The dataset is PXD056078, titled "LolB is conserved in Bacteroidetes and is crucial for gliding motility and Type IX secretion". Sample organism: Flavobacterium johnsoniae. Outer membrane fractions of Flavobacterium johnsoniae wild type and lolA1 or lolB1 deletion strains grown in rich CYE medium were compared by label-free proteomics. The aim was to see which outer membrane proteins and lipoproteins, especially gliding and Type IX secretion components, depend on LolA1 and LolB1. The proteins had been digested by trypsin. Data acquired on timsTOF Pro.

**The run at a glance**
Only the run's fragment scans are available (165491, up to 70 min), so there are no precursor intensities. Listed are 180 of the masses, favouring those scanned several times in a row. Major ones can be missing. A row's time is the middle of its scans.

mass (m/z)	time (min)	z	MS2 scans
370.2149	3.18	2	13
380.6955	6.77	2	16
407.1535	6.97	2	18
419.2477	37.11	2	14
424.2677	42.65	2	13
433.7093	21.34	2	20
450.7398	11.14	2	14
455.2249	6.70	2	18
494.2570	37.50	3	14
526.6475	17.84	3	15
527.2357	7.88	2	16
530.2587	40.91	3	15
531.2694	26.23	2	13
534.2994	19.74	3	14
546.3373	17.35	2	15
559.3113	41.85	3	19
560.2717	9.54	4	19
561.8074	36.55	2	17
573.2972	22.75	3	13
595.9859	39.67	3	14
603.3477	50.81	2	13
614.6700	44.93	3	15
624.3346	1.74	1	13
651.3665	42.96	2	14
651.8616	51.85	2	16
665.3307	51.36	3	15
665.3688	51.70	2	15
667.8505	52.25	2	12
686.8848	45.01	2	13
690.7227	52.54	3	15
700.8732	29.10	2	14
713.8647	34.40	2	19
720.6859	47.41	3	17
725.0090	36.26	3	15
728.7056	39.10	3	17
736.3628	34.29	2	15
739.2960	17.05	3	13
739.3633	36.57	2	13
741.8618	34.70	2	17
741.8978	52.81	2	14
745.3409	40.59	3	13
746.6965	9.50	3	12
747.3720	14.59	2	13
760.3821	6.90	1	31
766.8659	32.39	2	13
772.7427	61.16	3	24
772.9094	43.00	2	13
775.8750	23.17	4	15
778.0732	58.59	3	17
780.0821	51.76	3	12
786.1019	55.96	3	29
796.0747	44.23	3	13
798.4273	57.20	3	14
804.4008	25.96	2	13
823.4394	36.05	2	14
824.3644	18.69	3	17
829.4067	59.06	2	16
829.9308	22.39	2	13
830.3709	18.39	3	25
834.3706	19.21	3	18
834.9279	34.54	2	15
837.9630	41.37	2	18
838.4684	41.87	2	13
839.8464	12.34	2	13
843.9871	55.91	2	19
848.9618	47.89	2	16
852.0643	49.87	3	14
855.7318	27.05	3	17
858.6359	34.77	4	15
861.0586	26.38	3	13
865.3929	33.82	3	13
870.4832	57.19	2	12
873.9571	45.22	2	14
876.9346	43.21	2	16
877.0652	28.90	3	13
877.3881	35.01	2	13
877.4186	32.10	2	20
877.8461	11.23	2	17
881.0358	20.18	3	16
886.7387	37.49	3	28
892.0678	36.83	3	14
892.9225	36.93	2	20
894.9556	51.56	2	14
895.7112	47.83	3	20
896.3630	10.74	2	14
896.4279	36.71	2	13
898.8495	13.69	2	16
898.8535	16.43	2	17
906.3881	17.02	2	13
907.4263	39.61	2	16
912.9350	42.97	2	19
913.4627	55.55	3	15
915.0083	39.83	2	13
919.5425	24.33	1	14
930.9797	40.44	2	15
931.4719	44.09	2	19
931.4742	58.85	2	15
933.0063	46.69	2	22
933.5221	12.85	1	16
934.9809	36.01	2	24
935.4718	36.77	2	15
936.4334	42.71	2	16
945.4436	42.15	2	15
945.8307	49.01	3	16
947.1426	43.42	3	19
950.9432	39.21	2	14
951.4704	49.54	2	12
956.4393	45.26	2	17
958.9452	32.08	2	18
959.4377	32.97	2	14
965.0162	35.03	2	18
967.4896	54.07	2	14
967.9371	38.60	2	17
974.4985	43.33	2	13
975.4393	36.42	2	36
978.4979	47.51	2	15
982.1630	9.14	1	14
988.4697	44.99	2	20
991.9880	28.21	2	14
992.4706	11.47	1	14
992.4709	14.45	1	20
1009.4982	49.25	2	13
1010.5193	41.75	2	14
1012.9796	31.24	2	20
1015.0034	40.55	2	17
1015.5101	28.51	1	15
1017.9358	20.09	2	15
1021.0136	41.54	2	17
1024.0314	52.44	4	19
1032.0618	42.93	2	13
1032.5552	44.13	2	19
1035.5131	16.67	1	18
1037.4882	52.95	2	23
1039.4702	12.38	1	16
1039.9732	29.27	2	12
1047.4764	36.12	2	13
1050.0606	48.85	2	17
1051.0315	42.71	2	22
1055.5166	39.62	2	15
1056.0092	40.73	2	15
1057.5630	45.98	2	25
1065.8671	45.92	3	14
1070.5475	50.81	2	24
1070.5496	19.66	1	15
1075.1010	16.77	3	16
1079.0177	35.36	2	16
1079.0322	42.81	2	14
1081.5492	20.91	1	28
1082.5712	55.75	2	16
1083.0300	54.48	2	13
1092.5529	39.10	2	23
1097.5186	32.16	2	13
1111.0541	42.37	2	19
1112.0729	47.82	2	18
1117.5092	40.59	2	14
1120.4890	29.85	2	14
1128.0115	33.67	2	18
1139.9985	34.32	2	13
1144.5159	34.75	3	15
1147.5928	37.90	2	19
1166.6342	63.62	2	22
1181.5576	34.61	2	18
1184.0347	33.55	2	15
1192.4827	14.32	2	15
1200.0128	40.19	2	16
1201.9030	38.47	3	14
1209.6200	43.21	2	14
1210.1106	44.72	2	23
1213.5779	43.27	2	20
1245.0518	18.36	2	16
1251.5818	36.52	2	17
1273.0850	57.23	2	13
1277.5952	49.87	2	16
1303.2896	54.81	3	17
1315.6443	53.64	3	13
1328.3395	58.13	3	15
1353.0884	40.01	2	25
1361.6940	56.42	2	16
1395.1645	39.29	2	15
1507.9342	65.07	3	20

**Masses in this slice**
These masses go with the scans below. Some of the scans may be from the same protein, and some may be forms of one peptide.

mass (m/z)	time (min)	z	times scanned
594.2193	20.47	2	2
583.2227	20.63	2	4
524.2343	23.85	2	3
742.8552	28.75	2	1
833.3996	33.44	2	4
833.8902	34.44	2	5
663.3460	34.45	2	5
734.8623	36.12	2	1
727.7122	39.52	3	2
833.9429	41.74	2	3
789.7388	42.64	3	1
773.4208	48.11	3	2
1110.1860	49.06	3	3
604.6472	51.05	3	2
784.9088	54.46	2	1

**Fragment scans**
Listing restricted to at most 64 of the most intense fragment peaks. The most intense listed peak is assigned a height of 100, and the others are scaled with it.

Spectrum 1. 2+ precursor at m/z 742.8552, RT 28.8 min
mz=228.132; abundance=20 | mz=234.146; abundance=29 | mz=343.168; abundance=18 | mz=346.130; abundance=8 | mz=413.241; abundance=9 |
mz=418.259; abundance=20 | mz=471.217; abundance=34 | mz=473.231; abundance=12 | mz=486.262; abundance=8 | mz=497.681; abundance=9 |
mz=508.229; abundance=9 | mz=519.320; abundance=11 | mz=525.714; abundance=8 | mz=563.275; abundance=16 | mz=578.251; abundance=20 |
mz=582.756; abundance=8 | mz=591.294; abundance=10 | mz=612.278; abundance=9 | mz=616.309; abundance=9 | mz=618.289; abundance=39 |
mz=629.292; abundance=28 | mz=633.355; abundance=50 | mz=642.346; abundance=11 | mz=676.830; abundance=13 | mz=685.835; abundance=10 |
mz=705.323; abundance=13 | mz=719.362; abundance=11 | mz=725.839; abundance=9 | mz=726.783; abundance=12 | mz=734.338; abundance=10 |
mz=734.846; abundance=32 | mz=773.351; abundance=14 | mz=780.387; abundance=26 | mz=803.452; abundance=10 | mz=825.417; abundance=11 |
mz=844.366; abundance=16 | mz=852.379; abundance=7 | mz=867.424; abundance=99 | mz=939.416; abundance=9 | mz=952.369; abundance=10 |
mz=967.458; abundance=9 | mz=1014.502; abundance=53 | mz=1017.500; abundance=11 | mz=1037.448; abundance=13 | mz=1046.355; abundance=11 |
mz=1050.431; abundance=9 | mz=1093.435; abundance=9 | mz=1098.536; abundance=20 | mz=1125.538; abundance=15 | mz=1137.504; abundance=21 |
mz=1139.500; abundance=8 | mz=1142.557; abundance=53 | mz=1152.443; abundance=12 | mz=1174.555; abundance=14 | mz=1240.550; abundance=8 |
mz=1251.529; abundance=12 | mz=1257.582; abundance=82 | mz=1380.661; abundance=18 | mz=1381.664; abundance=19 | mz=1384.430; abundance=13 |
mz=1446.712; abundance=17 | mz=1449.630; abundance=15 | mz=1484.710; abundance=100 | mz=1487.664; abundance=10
Peptide: NLDQFSM(+15.99)NTALSK [0.99]
Protein: TonB-dependent receptor (Fjoh_4785, A5FAJ0)
Assignments: b2 = 228.13, y2 = 234.15, b3 = 343.17, y4 = 418.26, b4 = 471.22, y5 = 519.32, y10-NH3++ = 563.28, b5 = 618.29, y11++ = 629.29, y6 = 633.36, y12-H2O++ = 676.83, y12++ = 685.84, b6 = 705.32, precursor-NH3++ = 734.34, y7 = 780.39, y8 = 867.42, y9 = 1014.50, b9-NH3 = 1050.43, y10-NH3 = 1125.54, y10 = 1142.56, y11-NH3 = 1240.55, y11 = 1257.58, precursor = 1484.71

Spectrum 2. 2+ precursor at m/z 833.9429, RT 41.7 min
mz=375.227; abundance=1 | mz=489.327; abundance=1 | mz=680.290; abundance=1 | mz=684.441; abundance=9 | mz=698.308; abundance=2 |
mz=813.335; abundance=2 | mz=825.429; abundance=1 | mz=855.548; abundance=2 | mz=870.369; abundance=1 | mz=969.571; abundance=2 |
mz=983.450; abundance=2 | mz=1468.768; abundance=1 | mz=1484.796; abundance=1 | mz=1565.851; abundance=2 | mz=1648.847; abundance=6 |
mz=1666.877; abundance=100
Peptide: TPNGDNVDGIPVILSR [0.90]
Protein: TonB-dependent receptor (Fjoh_4785, A5FAJ0)
Assignments: b7-H2O = 680.29, y6 = 684.44, b7 = 698.31, b8 = 813.34, precursor-NH3++ = 825.43, b9 = 870.37, y9 = 969.57, b10 = 983.45, y14 = 1468.77, y15 = 1565.85, precursor = 1666.88

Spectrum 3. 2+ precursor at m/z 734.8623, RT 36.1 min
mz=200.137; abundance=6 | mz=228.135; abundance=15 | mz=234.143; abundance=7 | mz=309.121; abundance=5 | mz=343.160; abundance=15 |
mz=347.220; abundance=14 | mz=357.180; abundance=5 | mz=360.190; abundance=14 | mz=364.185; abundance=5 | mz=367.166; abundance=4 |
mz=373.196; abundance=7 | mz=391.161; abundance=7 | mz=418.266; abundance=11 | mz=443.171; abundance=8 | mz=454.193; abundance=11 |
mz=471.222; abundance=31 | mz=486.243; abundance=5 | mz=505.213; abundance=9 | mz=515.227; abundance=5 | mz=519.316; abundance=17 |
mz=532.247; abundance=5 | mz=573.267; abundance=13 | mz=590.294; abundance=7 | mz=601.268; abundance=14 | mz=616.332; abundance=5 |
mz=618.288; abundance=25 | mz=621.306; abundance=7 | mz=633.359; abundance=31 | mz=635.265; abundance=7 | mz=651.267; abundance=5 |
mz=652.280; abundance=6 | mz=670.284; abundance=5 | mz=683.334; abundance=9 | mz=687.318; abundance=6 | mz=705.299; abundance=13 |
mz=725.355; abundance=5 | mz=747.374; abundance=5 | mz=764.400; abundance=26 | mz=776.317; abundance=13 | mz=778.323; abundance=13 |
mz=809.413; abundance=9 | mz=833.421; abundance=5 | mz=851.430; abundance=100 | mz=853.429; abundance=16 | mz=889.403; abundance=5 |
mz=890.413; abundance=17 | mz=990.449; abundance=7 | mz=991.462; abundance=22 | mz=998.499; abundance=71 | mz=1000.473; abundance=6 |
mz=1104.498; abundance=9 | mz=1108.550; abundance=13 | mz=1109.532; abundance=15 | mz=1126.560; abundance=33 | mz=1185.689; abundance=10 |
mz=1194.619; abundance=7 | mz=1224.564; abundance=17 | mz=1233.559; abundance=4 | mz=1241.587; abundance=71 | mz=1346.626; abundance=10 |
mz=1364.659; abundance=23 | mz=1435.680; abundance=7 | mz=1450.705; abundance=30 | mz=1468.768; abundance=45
Relative to scan 1, this peptide measures about 15.99 Da lighter. Shared peaks include scan 1's b2, b3, b4, b5, y2, y4, y5 and y6. Moved by the same mass: scan 1's y7 to 764.40, y8 to 851.43, y9 to 998.50, y10 to 1126.56, y11 to 1241.59.
Peptide: NLDQFSMNTALSK [0.99]
Protein: TonB-dependent receptor (Fjoh_4785, A5FAJ0)
Assignments: a2 = 200.14, b2 = 228.14, y2 = 234.14, b3 = 343.16, internal-LDQ = 357.18, internal-DQF = 391.16, y4 = 418.27, b4-NH3 = 454.19, b4 = 471.22, y5 = 519.32, a5 = 590.29, b5-NH3 = 601.27, y6-NH3 = 616.33, b5 = 618.29, y6 = 633.36, b6-H2O = 687.32, y7-NH3 = 747.37, y7 = 764.40, y8-H2O = 833.42, y8 = 851.43, y9 = 998.50, y10-H2O = 1108.55, y10-NH3 = 1109.53, y10 = 1126.56, y11-NH3 = 1224.56, y11 = 1241.59

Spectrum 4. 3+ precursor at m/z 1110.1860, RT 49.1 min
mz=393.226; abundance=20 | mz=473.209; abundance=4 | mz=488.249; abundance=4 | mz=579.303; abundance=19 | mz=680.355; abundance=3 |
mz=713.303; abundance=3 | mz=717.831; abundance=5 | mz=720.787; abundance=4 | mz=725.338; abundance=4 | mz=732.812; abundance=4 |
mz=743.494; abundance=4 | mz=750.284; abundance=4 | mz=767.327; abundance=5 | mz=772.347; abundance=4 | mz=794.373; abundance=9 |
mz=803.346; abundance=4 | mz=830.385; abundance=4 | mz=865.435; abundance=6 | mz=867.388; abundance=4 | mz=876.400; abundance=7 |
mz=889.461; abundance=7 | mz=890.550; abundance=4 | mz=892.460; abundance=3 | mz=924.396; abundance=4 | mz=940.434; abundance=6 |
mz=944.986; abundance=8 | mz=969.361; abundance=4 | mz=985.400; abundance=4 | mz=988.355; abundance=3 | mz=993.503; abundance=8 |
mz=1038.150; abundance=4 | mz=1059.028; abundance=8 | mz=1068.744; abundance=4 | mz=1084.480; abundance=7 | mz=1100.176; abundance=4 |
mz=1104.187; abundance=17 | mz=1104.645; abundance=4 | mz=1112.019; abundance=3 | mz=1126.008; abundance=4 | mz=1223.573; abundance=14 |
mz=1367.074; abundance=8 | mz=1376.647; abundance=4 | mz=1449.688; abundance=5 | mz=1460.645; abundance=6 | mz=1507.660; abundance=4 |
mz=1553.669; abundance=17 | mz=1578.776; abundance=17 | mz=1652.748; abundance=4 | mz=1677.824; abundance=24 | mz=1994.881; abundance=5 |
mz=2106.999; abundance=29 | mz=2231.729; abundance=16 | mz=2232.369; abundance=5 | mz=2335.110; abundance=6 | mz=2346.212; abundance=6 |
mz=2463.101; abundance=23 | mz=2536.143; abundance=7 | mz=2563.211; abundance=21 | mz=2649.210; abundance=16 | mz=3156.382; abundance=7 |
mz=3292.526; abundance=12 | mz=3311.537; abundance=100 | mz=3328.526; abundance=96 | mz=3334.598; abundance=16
Peptide: TTGENTYTDTQNNLVVQNLDNQANTWFAR [0.90]
Protein: TonB-dependent receptor (Fjoh_4785, A5FAJ0)
Assignments: y3 = 393.23, y8-H2O++ = 488.25, y4 = 579.30, y5 = 680.36, y12++ = 725.34, b7-NH3 = 750.28, b7 = 767.33, y14-NH3++ = 830.39, y7 = 865.44, y16++ = 944.99, y8 = 993.50, y18++ = 1059.03, precursor-H2O+++ = 1104.19, y12 = 1449.69, b14 = 1553.67, b15 = 1652.75, b19 = 2107.00, b24 = 2649.21

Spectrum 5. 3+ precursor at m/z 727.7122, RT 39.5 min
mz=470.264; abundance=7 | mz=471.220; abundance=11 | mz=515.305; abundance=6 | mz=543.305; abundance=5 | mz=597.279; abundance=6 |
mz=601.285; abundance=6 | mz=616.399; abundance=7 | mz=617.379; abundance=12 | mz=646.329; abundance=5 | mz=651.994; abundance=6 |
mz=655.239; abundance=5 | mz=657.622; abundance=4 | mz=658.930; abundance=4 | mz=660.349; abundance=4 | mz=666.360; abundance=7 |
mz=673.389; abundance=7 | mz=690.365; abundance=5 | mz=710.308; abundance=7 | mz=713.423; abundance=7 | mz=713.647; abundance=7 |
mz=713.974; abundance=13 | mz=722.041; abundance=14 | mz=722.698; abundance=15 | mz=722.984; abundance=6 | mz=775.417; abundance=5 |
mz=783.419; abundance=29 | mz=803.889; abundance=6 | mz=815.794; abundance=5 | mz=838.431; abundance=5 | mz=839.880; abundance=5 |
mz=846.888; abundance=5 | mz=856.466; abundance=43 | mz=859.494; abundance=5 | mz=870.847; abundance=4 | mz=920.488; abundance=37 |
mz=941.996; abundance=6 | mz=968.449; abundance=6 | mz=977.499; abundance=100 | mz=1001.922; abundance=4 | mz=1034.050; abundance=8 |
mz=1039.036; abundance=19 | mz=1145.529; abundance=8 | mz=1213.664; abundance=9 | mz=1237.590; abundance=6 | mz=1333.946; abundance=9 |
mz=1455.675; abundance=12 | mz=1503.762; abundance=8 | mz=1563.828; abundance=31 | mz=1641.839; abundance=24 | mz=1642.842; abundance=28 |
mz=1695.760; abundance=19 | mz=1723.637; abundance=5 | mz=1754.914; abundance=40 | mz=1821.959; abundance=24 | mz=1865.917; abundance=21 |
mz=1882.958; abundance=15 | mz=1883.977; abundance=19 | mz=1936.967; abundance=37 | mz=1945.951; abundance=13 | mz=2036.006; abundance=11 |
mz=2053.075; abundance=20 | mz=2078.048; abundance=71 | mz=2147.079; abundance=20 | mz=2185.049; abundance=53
Relative to scan 1, the neutral mass is about 696.42 Da heavier. Shared peaks include scan 1's b4. Shifted by that mass, divided by the ion's charge: that scan's y8 to 1563.83 (y14 here), y11++ to 977.50 (y17++ here), y12++ to 1034.05 (y18++ here).
Peptide: NLDQFSMNTALSKDILKDK [0.90]
Protein: TonB-dependent receptor (Fjoh_4785, A5FAJ0)
Assignments: b4 = 471.22, y5 = 616.40, y12++ = 673.39, y6-H2O = 713.42, precursor-NH3+++ = 722.04, y17++ = 977.50, y18++ = 1034.05, y14 = 1563.83, y16-NH3 = 1821.96, y17-NH3 = 1936.97

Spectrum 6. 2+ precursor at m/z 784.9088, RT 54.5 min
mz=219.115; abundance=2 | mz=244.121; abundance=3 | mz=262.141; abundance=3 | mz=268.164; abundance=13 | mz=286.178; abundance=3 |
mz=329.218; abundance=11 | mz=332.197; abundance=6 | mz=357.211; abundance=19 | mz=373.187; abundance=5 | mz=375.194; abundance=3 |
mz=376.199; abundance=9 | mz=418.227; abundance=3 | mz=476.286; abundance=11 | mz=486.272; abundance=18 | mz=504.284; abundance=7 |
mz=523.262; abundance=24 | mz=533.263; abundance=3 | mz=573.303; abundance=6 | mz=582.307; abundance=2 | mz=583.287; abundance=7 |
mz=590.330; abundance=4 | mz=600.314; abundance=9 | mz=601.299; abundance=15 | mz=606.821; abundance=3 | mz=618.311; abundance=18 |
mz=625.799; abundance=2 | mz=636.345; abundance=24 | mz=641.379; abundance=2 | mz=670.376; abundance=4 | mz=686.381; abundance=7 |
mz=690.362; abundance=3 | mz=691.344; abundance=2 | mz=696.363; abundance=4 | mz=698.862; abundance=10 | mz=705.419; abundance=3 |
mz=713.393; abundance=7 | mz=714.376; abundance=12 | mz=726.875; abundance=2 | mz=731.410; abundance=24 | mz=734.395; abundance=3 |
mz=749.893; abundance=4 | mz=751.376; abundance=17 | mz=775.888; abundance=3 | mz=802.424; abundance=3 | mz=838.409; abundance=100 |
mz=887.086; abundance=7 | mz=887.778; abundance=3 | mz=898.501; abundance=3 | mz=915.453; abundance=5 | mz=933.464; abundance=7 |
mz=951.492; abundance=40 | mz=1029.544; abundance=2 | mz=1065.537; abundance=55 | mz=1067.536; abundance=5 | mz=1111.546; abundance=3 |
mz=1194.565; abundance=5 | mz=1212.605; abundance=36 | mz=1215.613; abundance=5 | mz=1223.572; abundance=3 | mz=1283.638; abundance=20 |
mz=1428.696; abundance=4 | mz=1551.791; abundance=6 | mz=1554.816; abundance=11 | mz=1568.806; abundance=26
Peptide: ATIAFNISDIFNSR [0.99]
Protein: TonB-dependent receptor (Fjoh_4785, A5FAJ0)
Assignments: internal-AF = 219.12, b3-H2O = 268.16, b3 = 286.18, a4 = 329.22, internal-IAF = 332.20, b4 = 357.21, y3 = 376.20, a5 = 476.29, b5-H2O = 486.27, b5 = 504.28, y4 = 523.26, y9++ = 533.26, b6-H2O = 600.31, b6-NH3 = 601.30, y5 = 636.35, y12-NH3++ = 690.36, y12++ = 698.86, b7-H2O = 713.39, b7-NH3 = 714.38, b7 = 731.41, y6 = 751.38, y7 = 838.41, b9-H2O = 915.45, b9 = 933.46, y8 = 951.49, b10-NH3 = 1029.54, y9 = 1065.54, y10 = 1212.61, y11 = 1283.64, precursor = 1568.81

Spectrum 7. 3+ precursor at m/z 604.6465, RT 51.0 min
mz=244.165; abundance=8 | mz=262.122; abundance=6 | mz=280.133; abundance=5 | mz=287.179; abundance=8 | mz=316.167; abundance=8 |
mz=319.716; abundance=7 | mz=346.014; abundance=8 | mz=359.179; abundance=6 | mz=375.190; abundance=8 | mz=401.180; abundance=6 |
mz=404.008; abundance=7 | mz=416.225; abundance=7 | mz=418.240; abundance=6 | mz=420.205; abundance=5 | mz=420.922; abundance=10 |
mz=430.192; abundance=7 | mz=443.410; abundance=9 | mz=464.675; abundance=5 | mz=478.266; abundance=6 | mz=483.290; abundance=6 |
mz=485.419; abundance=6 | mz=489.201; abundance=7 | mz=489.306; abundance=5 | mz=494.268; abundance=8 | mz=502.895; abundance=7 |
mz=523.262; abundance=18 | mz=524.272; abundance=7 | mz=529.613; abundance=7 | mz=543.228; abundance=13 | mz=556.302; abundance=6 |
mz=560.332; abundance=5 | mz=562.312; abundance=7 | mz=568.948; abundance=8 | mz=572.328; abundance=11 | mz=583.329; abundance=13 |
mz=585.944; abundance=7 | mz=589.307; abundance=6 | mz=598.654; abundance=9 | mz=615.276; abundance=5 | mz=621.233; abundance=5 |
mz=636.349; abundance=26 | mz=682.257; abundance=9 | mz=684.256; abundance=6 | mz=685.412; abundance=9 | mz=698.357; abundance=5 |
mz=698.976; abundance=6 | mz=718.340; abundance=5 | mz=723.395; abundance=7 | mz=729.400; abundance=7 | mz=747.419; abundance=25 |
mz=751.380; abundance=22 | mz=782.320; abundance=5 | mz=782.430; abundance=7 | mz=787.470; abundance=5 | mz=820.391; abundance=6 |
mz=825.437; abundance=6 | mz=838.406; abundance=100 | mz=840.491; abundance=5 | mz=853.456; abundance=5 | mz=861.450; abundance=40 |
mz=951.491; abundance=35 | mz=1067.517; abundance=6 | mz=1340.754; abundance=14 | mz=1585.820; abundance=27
Against scan 6, this peptide measures about 243.11 Da heavier. Shared peaks include scan 6's y4, y5, y6, y7 and y8.
Peptide: DKATIAFNISDIFNSR [0.90]
Protein: TonB-dependent receptor (Fjoh_4785, A5FAJ0)
Assignments: internal-NISD = 430.19, y4 = 523.26, y9-H2O++ = 524.27, y5 = 636.35, b7-H2O = 729.40, y6 = 751.38, y7-H2O = 820.39, y7 = 838.41, b8 = 861.45, y8 = 951.49

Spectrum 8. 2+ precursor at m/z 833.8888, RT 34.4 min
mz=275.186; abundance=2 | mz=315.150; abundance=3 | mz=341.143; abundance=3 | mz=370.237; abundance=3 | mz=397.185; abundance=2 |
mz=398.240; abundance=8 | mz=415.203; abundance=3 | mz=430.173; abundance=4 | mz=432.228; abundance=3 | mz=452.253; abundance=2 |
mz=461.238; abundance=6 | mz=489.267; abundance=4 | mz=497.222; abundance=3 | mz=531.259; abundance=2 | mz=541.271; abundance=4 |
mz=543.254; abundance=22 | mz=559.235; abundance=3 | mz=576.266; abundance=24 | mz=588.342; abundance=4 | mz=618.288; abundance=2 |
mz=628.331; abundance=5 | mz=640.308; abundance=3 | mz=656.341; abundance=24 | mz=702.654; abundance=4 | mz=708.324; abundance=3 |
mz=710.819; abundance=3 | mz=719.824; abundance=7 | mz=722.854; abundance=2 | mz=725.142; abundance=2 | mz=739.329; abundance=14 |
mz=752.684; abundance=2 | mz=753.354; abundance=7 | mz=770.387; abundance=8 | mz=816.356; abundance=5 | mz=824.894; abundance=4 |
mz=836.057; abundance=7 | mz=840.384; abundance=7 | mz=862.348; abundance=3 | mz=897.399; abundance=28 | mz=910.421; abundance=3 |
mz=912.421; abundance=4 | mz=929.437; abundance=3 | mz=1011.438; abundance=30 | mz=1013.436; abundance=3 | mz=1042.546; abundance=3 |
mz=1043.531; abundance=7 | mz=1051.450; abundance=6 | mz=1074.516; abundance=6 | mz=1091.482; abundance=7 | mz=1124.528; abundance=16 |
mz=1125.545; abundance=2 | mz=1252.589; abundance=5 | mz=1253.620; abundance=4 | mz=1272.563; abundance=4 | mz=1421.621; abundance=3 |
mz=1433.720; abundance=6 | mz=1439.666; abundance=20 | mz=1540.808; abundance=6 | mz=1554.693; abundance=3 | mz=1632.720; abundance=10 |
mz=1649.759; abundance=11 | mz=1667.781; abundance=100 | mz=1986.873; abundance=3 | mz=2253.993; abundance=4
Peptide: IDWQLNGTYN(+0.98)GEQK [0.98]
Protein: TonB-dependent receptor (Fjoh_4785, A5FAJ0)
Assignments: b3-H2O = 397.19, b3 = 415.20, internal-DWQ = 430.17, y4 = 461.24, y9-H2O++ = 497.22, b4 = 543.25, y5-NH3 = 559.24, y5 = 576.27, y11-NH3++ = 618.29, b5 = 656.34, y6 = 739.33, b6-NH3 = 753.35, b6 = 770.39, precursor-H2O++ = 824.89, y7 = 840.38, y8 = 897.40, y9 = 1011.44, y10 = 1124.53, y11 = 1252.59

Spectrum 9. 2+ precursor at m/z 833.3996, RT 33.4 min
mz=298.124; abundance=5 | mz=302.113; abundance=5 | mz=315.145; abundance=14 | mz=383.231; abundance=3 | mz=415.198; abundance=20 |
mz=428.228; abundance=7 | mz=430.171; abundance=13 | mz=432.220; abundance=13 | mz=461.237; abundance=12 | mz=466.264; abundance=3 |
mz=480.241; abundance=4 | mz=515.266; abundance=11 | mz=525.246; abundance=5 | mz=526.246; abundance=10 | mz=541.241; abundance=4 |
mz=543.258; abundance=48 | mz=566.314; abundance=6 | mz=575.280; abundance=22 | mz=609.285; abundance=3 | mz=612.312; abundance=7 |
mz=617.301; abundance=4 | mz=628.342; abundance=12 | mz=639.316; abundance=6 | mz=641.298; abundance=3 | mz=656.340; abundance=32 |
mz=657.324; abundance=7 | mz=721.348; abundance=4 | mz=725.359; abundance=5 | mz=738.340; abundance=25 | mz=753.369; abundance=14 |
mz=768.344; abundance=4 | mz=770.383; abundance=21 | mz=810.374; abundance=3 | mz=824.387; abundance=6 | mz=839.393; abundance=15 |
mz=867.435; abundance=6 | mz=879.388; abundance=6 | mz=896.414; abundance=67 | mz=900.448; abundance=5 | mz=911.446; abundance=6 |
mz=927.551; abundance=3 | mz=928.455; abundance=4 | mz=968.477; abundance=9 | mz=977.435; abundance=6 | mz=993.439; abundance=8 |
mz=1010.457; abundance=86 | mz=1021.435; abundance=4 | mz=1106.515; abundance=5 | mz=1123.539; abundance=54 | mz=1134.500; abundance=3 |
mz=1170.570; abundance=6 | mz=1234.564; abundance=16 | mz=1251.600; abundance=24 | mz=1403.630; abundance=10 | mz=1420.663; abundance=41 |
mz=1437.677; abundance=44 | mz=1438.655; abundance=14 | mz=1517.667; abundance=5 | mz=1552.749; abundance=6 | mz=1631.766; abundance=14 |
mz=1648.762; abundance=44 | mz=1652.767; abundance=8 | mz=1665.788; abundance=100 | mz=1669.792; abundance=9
Against scan 8, the neutral mass is about 0.98 Da lighter. Shared peaks include that scan's b3, b4, b5, b6 and y4. Moved by the same mass: that scan's y5 to 575.28, y6 to 738.34, y7 to 839.39, y8 to 896.41, y9 to 1010.46.
Peptide: IDWQLNGTYNGEQK [0.99]
Protein: TonB-dependent receptor (Fjoh_4785, A5FAJ0)
Assignments: internal-DW = 302.11, internal-WQ = 315.15, b3 = 415.20, internal-WQL = 428.23, internal-DWQ = 430.17, y4 = 461.24, a4 = 515.27, b4-H2O = 525.25, b4 = 543.26, y5 = 575.28, y11-H2O++ = 617.30, b5-NH3 = 639.32, b5 = 656.34, y6 = 738.34, y13-NH3++ = 768.34, b6 = 770.38, b7-NH3 = 810.37, precursor-H2O++ = 824.39, y7 = 839.39, y8-NH3 = 879.39, y8 = 896.41, b8 = 928.46, y9-NH3 = 993.44, y9 = 1010.46, y10-NH3 = 1106.52, y10 = 1123.54, y11-NH3 = 1234.56, y11 = 1251.60, y12-NH3 = 1420.66, y12 = 1437.68, precursor = 1665.79

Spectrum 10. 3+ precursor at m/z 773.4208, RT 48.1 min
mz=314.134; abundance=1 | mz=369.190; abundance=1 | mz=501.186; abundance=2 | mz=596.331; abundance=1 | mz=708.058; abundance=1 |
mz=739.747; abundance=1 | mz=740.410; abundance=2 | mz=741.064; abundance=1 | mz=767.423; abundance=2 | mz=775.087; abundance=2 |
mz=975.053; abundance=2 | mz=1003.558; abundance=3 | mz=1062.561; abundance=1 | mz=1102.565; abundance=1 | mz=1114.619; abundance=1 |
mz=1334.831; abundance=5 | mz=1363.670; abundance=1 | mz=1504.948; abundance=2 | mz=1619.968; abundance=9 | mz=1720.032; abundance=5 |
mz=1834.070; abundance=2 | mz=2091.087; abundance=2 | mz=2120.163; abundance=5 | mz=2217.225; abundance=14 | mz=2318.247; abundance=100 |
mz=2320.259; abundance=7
Peptide: TPNGDN(+0.98)VDGIPVILSRPINLGR [0.80]; none of these [0.20]
Protein: TonB-dependent receptor (Fjoh_4785, A5FAJ0), if the peptide is right
Assignments: y21+++ = 739.75, precursor-H2O+++ = 767.42, y18++ = 975.05, y19++ = 1003.56, y12 = 1334.83, y14 = 1504.95, y15 = 1619.97, y17 = 1834.07, y20 = 2120.16, y21 = 2217.23

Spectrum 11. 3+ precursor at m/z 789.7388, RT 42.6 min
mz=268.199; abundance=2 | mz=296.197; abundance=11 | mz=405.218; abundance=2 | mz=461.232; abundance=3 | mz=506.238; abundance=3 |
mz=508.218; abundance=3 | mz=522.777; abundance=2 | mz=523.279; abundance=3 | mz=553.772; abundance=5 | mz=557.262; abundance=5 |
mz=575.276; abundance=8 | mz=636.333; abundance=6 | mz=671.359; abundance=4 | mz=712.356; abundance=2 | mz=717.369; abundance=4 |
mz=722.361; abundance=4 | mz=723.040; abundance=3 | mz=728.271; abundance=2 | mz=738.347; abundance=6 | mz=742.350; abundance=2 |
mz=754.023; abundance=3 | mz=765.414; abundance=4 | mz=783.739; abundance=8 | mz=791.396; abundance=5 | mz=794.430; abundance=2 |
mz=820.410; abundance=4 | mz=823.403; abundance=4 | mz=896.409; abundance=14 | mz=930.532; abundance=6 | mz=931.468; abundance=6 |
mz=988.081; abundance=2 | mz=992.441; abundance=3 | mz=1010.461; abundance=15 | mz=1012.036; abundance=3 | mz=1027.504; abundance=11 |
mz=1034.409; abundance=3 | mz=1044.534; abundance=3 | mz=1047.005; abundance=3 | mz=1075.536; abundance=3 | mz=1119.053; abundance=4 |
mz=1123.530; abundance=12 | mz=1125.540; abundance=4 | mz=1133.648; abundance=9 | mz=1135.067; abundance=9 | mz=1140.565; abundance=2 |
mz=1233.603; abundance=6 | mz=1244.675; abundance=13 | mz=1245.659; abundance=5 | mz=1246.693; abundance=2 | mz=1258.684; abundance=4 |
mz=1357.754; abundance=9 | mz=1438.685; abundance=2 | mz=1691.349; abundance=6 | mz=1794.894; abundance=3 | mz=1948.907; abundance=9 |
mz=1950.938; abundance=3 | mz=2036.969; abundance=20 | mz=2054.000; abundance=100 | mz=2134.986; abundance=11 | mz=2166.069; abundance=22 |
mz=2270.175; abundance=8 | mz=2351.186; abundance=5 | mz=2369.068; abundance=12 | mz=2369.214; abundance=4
Compared with scan 9, the neutral mass is about 701.41 Da heavier. The peaks in common include that scan's y4, y5, y6, y8, y9 and y10. Shifted by that mass: that scan's b4 to 1244.68 (b10 here), b5 to 1357.75 (b11 here).
Peptide: VTLPYKIDWQLNGTYNGEQK [0.90]
Protein: TonB-dependent receptor (Fjoh_4785, A5FAJ0)
Assignments: b3-H2O = 296.20, y4 = 461.23, y5-H2O = 557.26, y5 = 575.28, y6 = 738.35, precursor-H2O+++ = 783.74, y8 = 896.41, b8 = 930.53, y9-H2O = 992.44, y9 = 1010.46, y17++ = 1027.50, b18++ = 1047.01, y18-NH3++ = 1075.54, y10 = 1123.53, y11-H2O = 1233.60, b10 = 1244.68, b11 = 1357.75, y17-NH3 = 2036.97, y17 = 2054.00

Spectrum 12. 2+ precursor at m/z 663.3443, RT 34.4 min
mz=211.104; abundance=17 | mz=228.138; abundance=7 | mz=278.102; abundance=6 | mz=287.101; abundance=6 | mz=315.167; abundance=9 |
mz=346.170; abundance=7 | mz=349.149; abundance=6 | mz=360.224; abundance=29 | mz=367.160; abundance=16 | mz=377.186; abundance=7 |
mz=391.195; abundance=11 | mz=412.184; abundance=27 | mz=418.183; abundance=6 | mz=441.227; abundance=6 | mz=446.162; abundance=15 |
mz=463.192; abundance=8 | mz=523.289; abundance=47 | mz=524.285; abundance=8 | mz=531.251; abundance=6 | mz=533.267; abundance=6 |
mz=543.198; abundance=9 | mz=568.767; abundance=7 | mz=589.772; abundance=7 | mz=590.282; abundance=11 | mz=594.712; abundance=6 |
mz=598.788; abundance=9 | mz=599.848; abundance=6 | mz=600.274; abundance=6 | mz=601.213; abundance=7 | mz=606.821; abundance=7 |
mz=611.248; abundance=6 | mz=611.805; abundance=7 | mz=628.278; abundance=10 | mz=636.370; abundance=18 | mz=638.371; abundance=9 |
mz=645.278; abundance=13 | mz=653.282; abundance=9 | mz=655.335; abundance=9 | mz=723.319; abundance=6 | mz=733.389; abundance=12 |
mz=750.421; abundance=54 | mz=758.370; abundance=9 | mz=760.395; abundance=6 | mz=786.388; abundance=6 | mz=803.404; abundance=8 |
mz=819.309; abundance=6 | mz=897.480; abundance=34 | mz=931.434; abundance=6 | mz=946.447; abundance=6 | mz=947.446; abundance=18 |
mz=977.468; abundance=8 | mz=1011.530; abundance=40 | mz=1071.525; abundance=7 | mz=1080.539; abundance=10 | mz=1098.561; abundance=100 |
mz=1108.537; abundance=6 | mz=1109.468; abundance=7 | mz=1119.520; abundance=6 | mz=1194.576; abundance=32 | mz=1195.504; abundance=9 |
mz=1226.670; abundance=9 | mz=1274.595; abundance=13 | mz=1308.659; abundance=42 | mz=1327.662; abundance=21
Peptide: LNSNFNLYNVK [0.99]
Protein: TonB-dependent receptor (Fjoh_4785, A5FAJ0)
Assignments: b2-NH3 = 211.10, b2 = 228.14, b3 = 315.17, internal-SNF = 349.15, y3 = 360.22, internal-YNV = 377.19, b4-NH3 = 412.18, internal-NSNF = 463.19, y4 = 523.29, y5 = 636.37, y6-NH3 = 733.39, y6 = 750.42, b7-NH3 = 786.39, b7 = 803.40, y7 = 897.48, y8 = 1011.53, y9-H2O = 1080.54, y9 = 1098.56, y10-H2O = 1194.58

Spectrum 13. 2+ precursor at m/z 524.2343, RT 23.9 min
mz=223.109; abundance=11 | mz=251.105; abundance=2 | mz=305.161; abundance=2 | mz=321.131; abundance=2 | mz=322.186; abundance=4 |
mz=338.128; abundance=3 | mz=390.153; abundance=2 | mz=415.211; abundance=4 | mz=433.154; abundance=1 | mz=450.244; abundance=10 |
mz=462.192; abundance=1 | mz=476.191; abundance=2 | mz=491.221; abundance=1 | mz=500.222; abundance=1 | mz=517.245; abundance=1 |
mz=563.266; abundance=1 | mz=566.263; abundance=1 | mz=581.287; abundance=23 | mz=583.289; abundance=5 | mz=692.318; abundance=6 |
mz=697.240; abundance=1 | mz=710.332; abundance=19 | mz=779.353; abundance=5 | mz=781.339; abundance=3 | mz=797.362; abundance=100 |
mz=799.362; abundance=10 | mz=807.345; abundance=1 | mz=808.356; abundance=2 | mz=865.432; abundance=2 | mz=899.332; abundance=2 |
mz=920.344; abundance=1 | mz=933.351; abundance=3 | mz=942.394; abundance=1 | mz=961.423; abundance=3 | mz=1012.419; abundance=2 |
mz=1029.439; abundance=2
Peptide: SYSEMQFR [0.99]
Protein: TonB-dependent receptor (Fjoh_4785, A5FAJ0)
Assignments: a2 = 223.11, b2 = 251.11, y2-NH3 = 305.16, y2 = 322.19, b3 = 338.13, y3 = 450.24, y4 = 581.29, y5-H2O = 692.32, y5 = 710.33, y6-H2O = 779.35, y6 = 797.36

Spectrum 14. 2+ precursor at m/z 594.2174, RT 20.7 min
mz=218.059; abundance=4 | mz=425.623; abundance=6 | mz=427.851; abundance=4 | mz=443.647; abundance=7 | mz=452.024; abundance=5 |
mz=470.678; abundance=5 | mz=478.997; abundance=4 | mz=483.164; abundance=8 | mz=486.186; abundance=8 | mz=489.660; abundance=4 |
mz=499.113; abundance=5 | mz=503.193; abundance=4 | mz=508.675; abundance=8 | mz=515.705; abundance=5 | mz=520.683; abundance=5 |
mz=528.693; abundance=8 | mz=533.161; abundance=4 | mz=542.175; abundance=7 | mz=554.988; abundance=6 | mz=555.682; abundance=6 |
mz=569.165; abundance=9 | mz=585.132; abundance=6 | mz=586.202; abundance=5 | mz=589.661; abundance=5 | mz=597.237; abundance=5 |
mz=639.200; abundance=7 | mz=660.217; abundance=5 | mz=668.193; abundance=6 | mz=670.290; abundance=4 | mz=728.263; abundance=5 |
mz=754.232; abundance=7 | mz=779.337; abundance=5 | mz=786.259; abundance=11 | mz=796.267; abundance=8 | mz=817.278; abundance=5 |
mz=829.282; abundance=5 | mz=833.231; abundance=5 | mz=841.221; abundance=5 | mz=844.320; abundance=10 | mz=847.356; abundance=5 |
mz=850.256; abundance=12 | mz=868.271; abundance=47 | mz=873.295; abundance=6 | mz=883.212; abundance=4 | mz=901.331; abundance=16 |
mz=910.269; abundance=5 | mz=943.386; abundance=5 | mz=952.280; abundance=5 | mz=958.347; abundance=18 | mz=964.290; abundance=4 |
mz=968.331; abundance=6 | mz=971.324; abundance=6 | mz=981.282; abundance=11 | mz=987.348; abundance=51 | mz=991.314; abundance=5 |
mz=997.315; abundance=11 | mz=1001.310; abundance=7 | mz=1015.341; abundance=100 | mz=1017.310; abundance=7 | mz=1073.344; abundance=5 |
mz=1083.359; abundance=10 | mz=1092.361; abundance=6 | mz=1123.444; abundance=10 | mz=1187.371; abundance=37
Peptide: NDGGGEGSGDFPG with a sodium ion in place of a proton (+21.982 Da); the site is not settled [0.40]; none of these [0.60]
Protein: TonB-dependent receptor (Fjoh_4785, A5FAJ0), if the peptide is right
Assignments: y9 = 844.32, b10-H2O = 850.26, b10 = 868.27, y10 = 901.33, y11 = 958.35, a11 = 987.35, b11-H2O = 997.32, b11 = 1015.34

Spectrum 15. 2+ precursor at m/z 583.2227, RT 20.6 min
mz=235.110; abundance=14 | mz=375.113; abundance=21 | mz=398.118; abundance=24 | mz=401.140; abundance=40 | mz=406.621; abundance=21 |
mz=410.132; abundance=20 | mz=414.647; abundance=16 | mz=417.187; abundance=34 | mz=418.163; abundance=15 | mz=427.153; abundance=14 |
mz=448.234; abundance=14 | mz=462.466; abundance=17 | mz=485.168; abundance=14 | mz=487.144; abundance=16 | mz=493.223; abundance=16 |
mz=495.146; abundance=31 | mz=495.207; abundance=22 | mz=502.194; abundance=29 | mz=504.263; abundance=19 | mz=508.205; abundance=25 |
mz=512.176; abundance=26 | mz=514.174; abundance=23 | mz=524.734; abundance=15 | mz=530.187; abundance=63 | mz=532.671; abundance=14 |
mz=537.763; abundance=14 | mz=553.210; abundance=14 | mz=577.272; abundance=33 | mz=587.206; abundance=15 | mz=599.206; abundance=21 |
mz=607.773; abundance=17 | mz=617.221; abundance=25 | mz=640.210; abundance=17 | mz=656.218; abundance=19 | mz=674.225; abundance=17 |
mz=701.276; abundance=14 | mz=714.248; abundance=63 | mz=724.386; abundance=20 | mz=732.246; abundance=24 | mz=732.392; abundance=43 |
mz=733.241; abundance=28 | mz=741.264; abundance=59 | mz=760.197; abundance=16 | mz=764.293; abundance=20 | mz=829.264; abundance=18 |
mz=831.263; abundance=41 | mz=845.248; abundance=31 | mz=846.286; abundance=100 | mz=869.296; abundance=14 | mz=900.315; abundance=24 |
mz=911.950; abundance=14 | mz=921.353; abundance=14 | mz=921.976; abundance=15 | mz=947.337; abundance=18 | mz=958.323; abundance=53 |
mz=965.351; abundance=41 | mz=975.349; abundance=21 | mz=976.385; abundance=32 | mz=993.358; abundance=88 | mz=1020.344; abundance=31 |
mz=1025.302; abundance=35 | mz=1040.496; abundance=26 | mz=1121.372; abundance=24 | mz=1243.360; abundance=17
Peptide: NDGGGEGSGDFPG [0.99]
Protein: TonB-dependent receptor (Fjoh_4785, A5FAJ0)
Assignments: b5 = 401.14, b6-H2O = 512.18, b6 = 530.19, b7 = 587.21, b8-H2O = 656.22, b8 = 674.23, b10-NH3 = 829.26, b10 = 846.29, b11-H2O = 975.35, b11 = 993.36

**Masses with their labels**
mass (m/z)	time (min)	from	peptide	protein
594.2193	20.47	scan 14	NDGGGEGSGDFPG and a sodium ion in place of a proton (+21.982 Da), position not fixed by the fragments (only a guess)	TonB-dependent receptor (A5FAJ0), if the peptide is right
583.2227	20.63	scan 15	NDGGGEGSGDFPG	TonB-dependent receptor (A5FAJ0)
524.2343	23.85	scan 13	SYSEMQFR	TonB-dependent receptor (A5FAJ0)
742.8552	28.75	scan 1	NLDQFSM(+15.99)NTALSK	TonB-dependent receptor (A5FAJ0)
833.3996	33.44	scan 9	IDWQLNGTYNGEQK	TonB-dependent receptor (A5FAJ0)
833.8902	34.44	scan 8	IDWQLNGTYN(+0.98)GEQK	TonB-dependent receptor (A5FAJ0)
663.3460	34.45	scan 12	LNSNFNLYNVK	TonB-dependent receptor (A5FAJ0)
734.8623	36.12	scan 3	NLDQFSMNTALSK	TonB-dependent receptor (A5FAJ0)
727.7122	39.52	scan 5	NLDQFSMNTALSKDILKDK	TonB-dependent receptor (A5FAJ0)
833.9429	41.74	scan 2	TPNGDNVDGIPVILSR	TonB-dependent receptor (A5FAJ0)
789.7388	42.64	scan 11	VTLPYKIDWQLNGTYNGEQK	TonB-dependent receptor (A5FAJ0)
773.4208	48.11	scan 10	TPNGDN(+0.98)VDGIPVILSRPINLGR (uncertain)	TonB-dependent receptor (A5FAJ0), if the peptide is right
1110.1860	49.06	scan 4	TTGENTYTDTQNNLVVQNLDNQANTWFAR	TonB-dependent receptor (A5FAJ0)
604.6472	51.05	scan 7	DKATIAFNISDIFNSR	TonB-dependent receptor (A5FAJ0)
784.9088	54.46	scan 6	ATIAFNISDIFNSR	TonB-dependent receptor (A5FAJ0)

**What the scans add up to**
- Scans 1, 2, 3, 4, 5, 6, 7, 8, 9, 11, 12, 13 and 15: 11 peptides of TonB-dependent receptor (Fjoh_4785, A5FAJ0). These scans cover residues 615-630, 656-695, 700-719, 725-757, 776-783 and 810-822 of its 822 residues. Scans 10 and 14 may belong here too.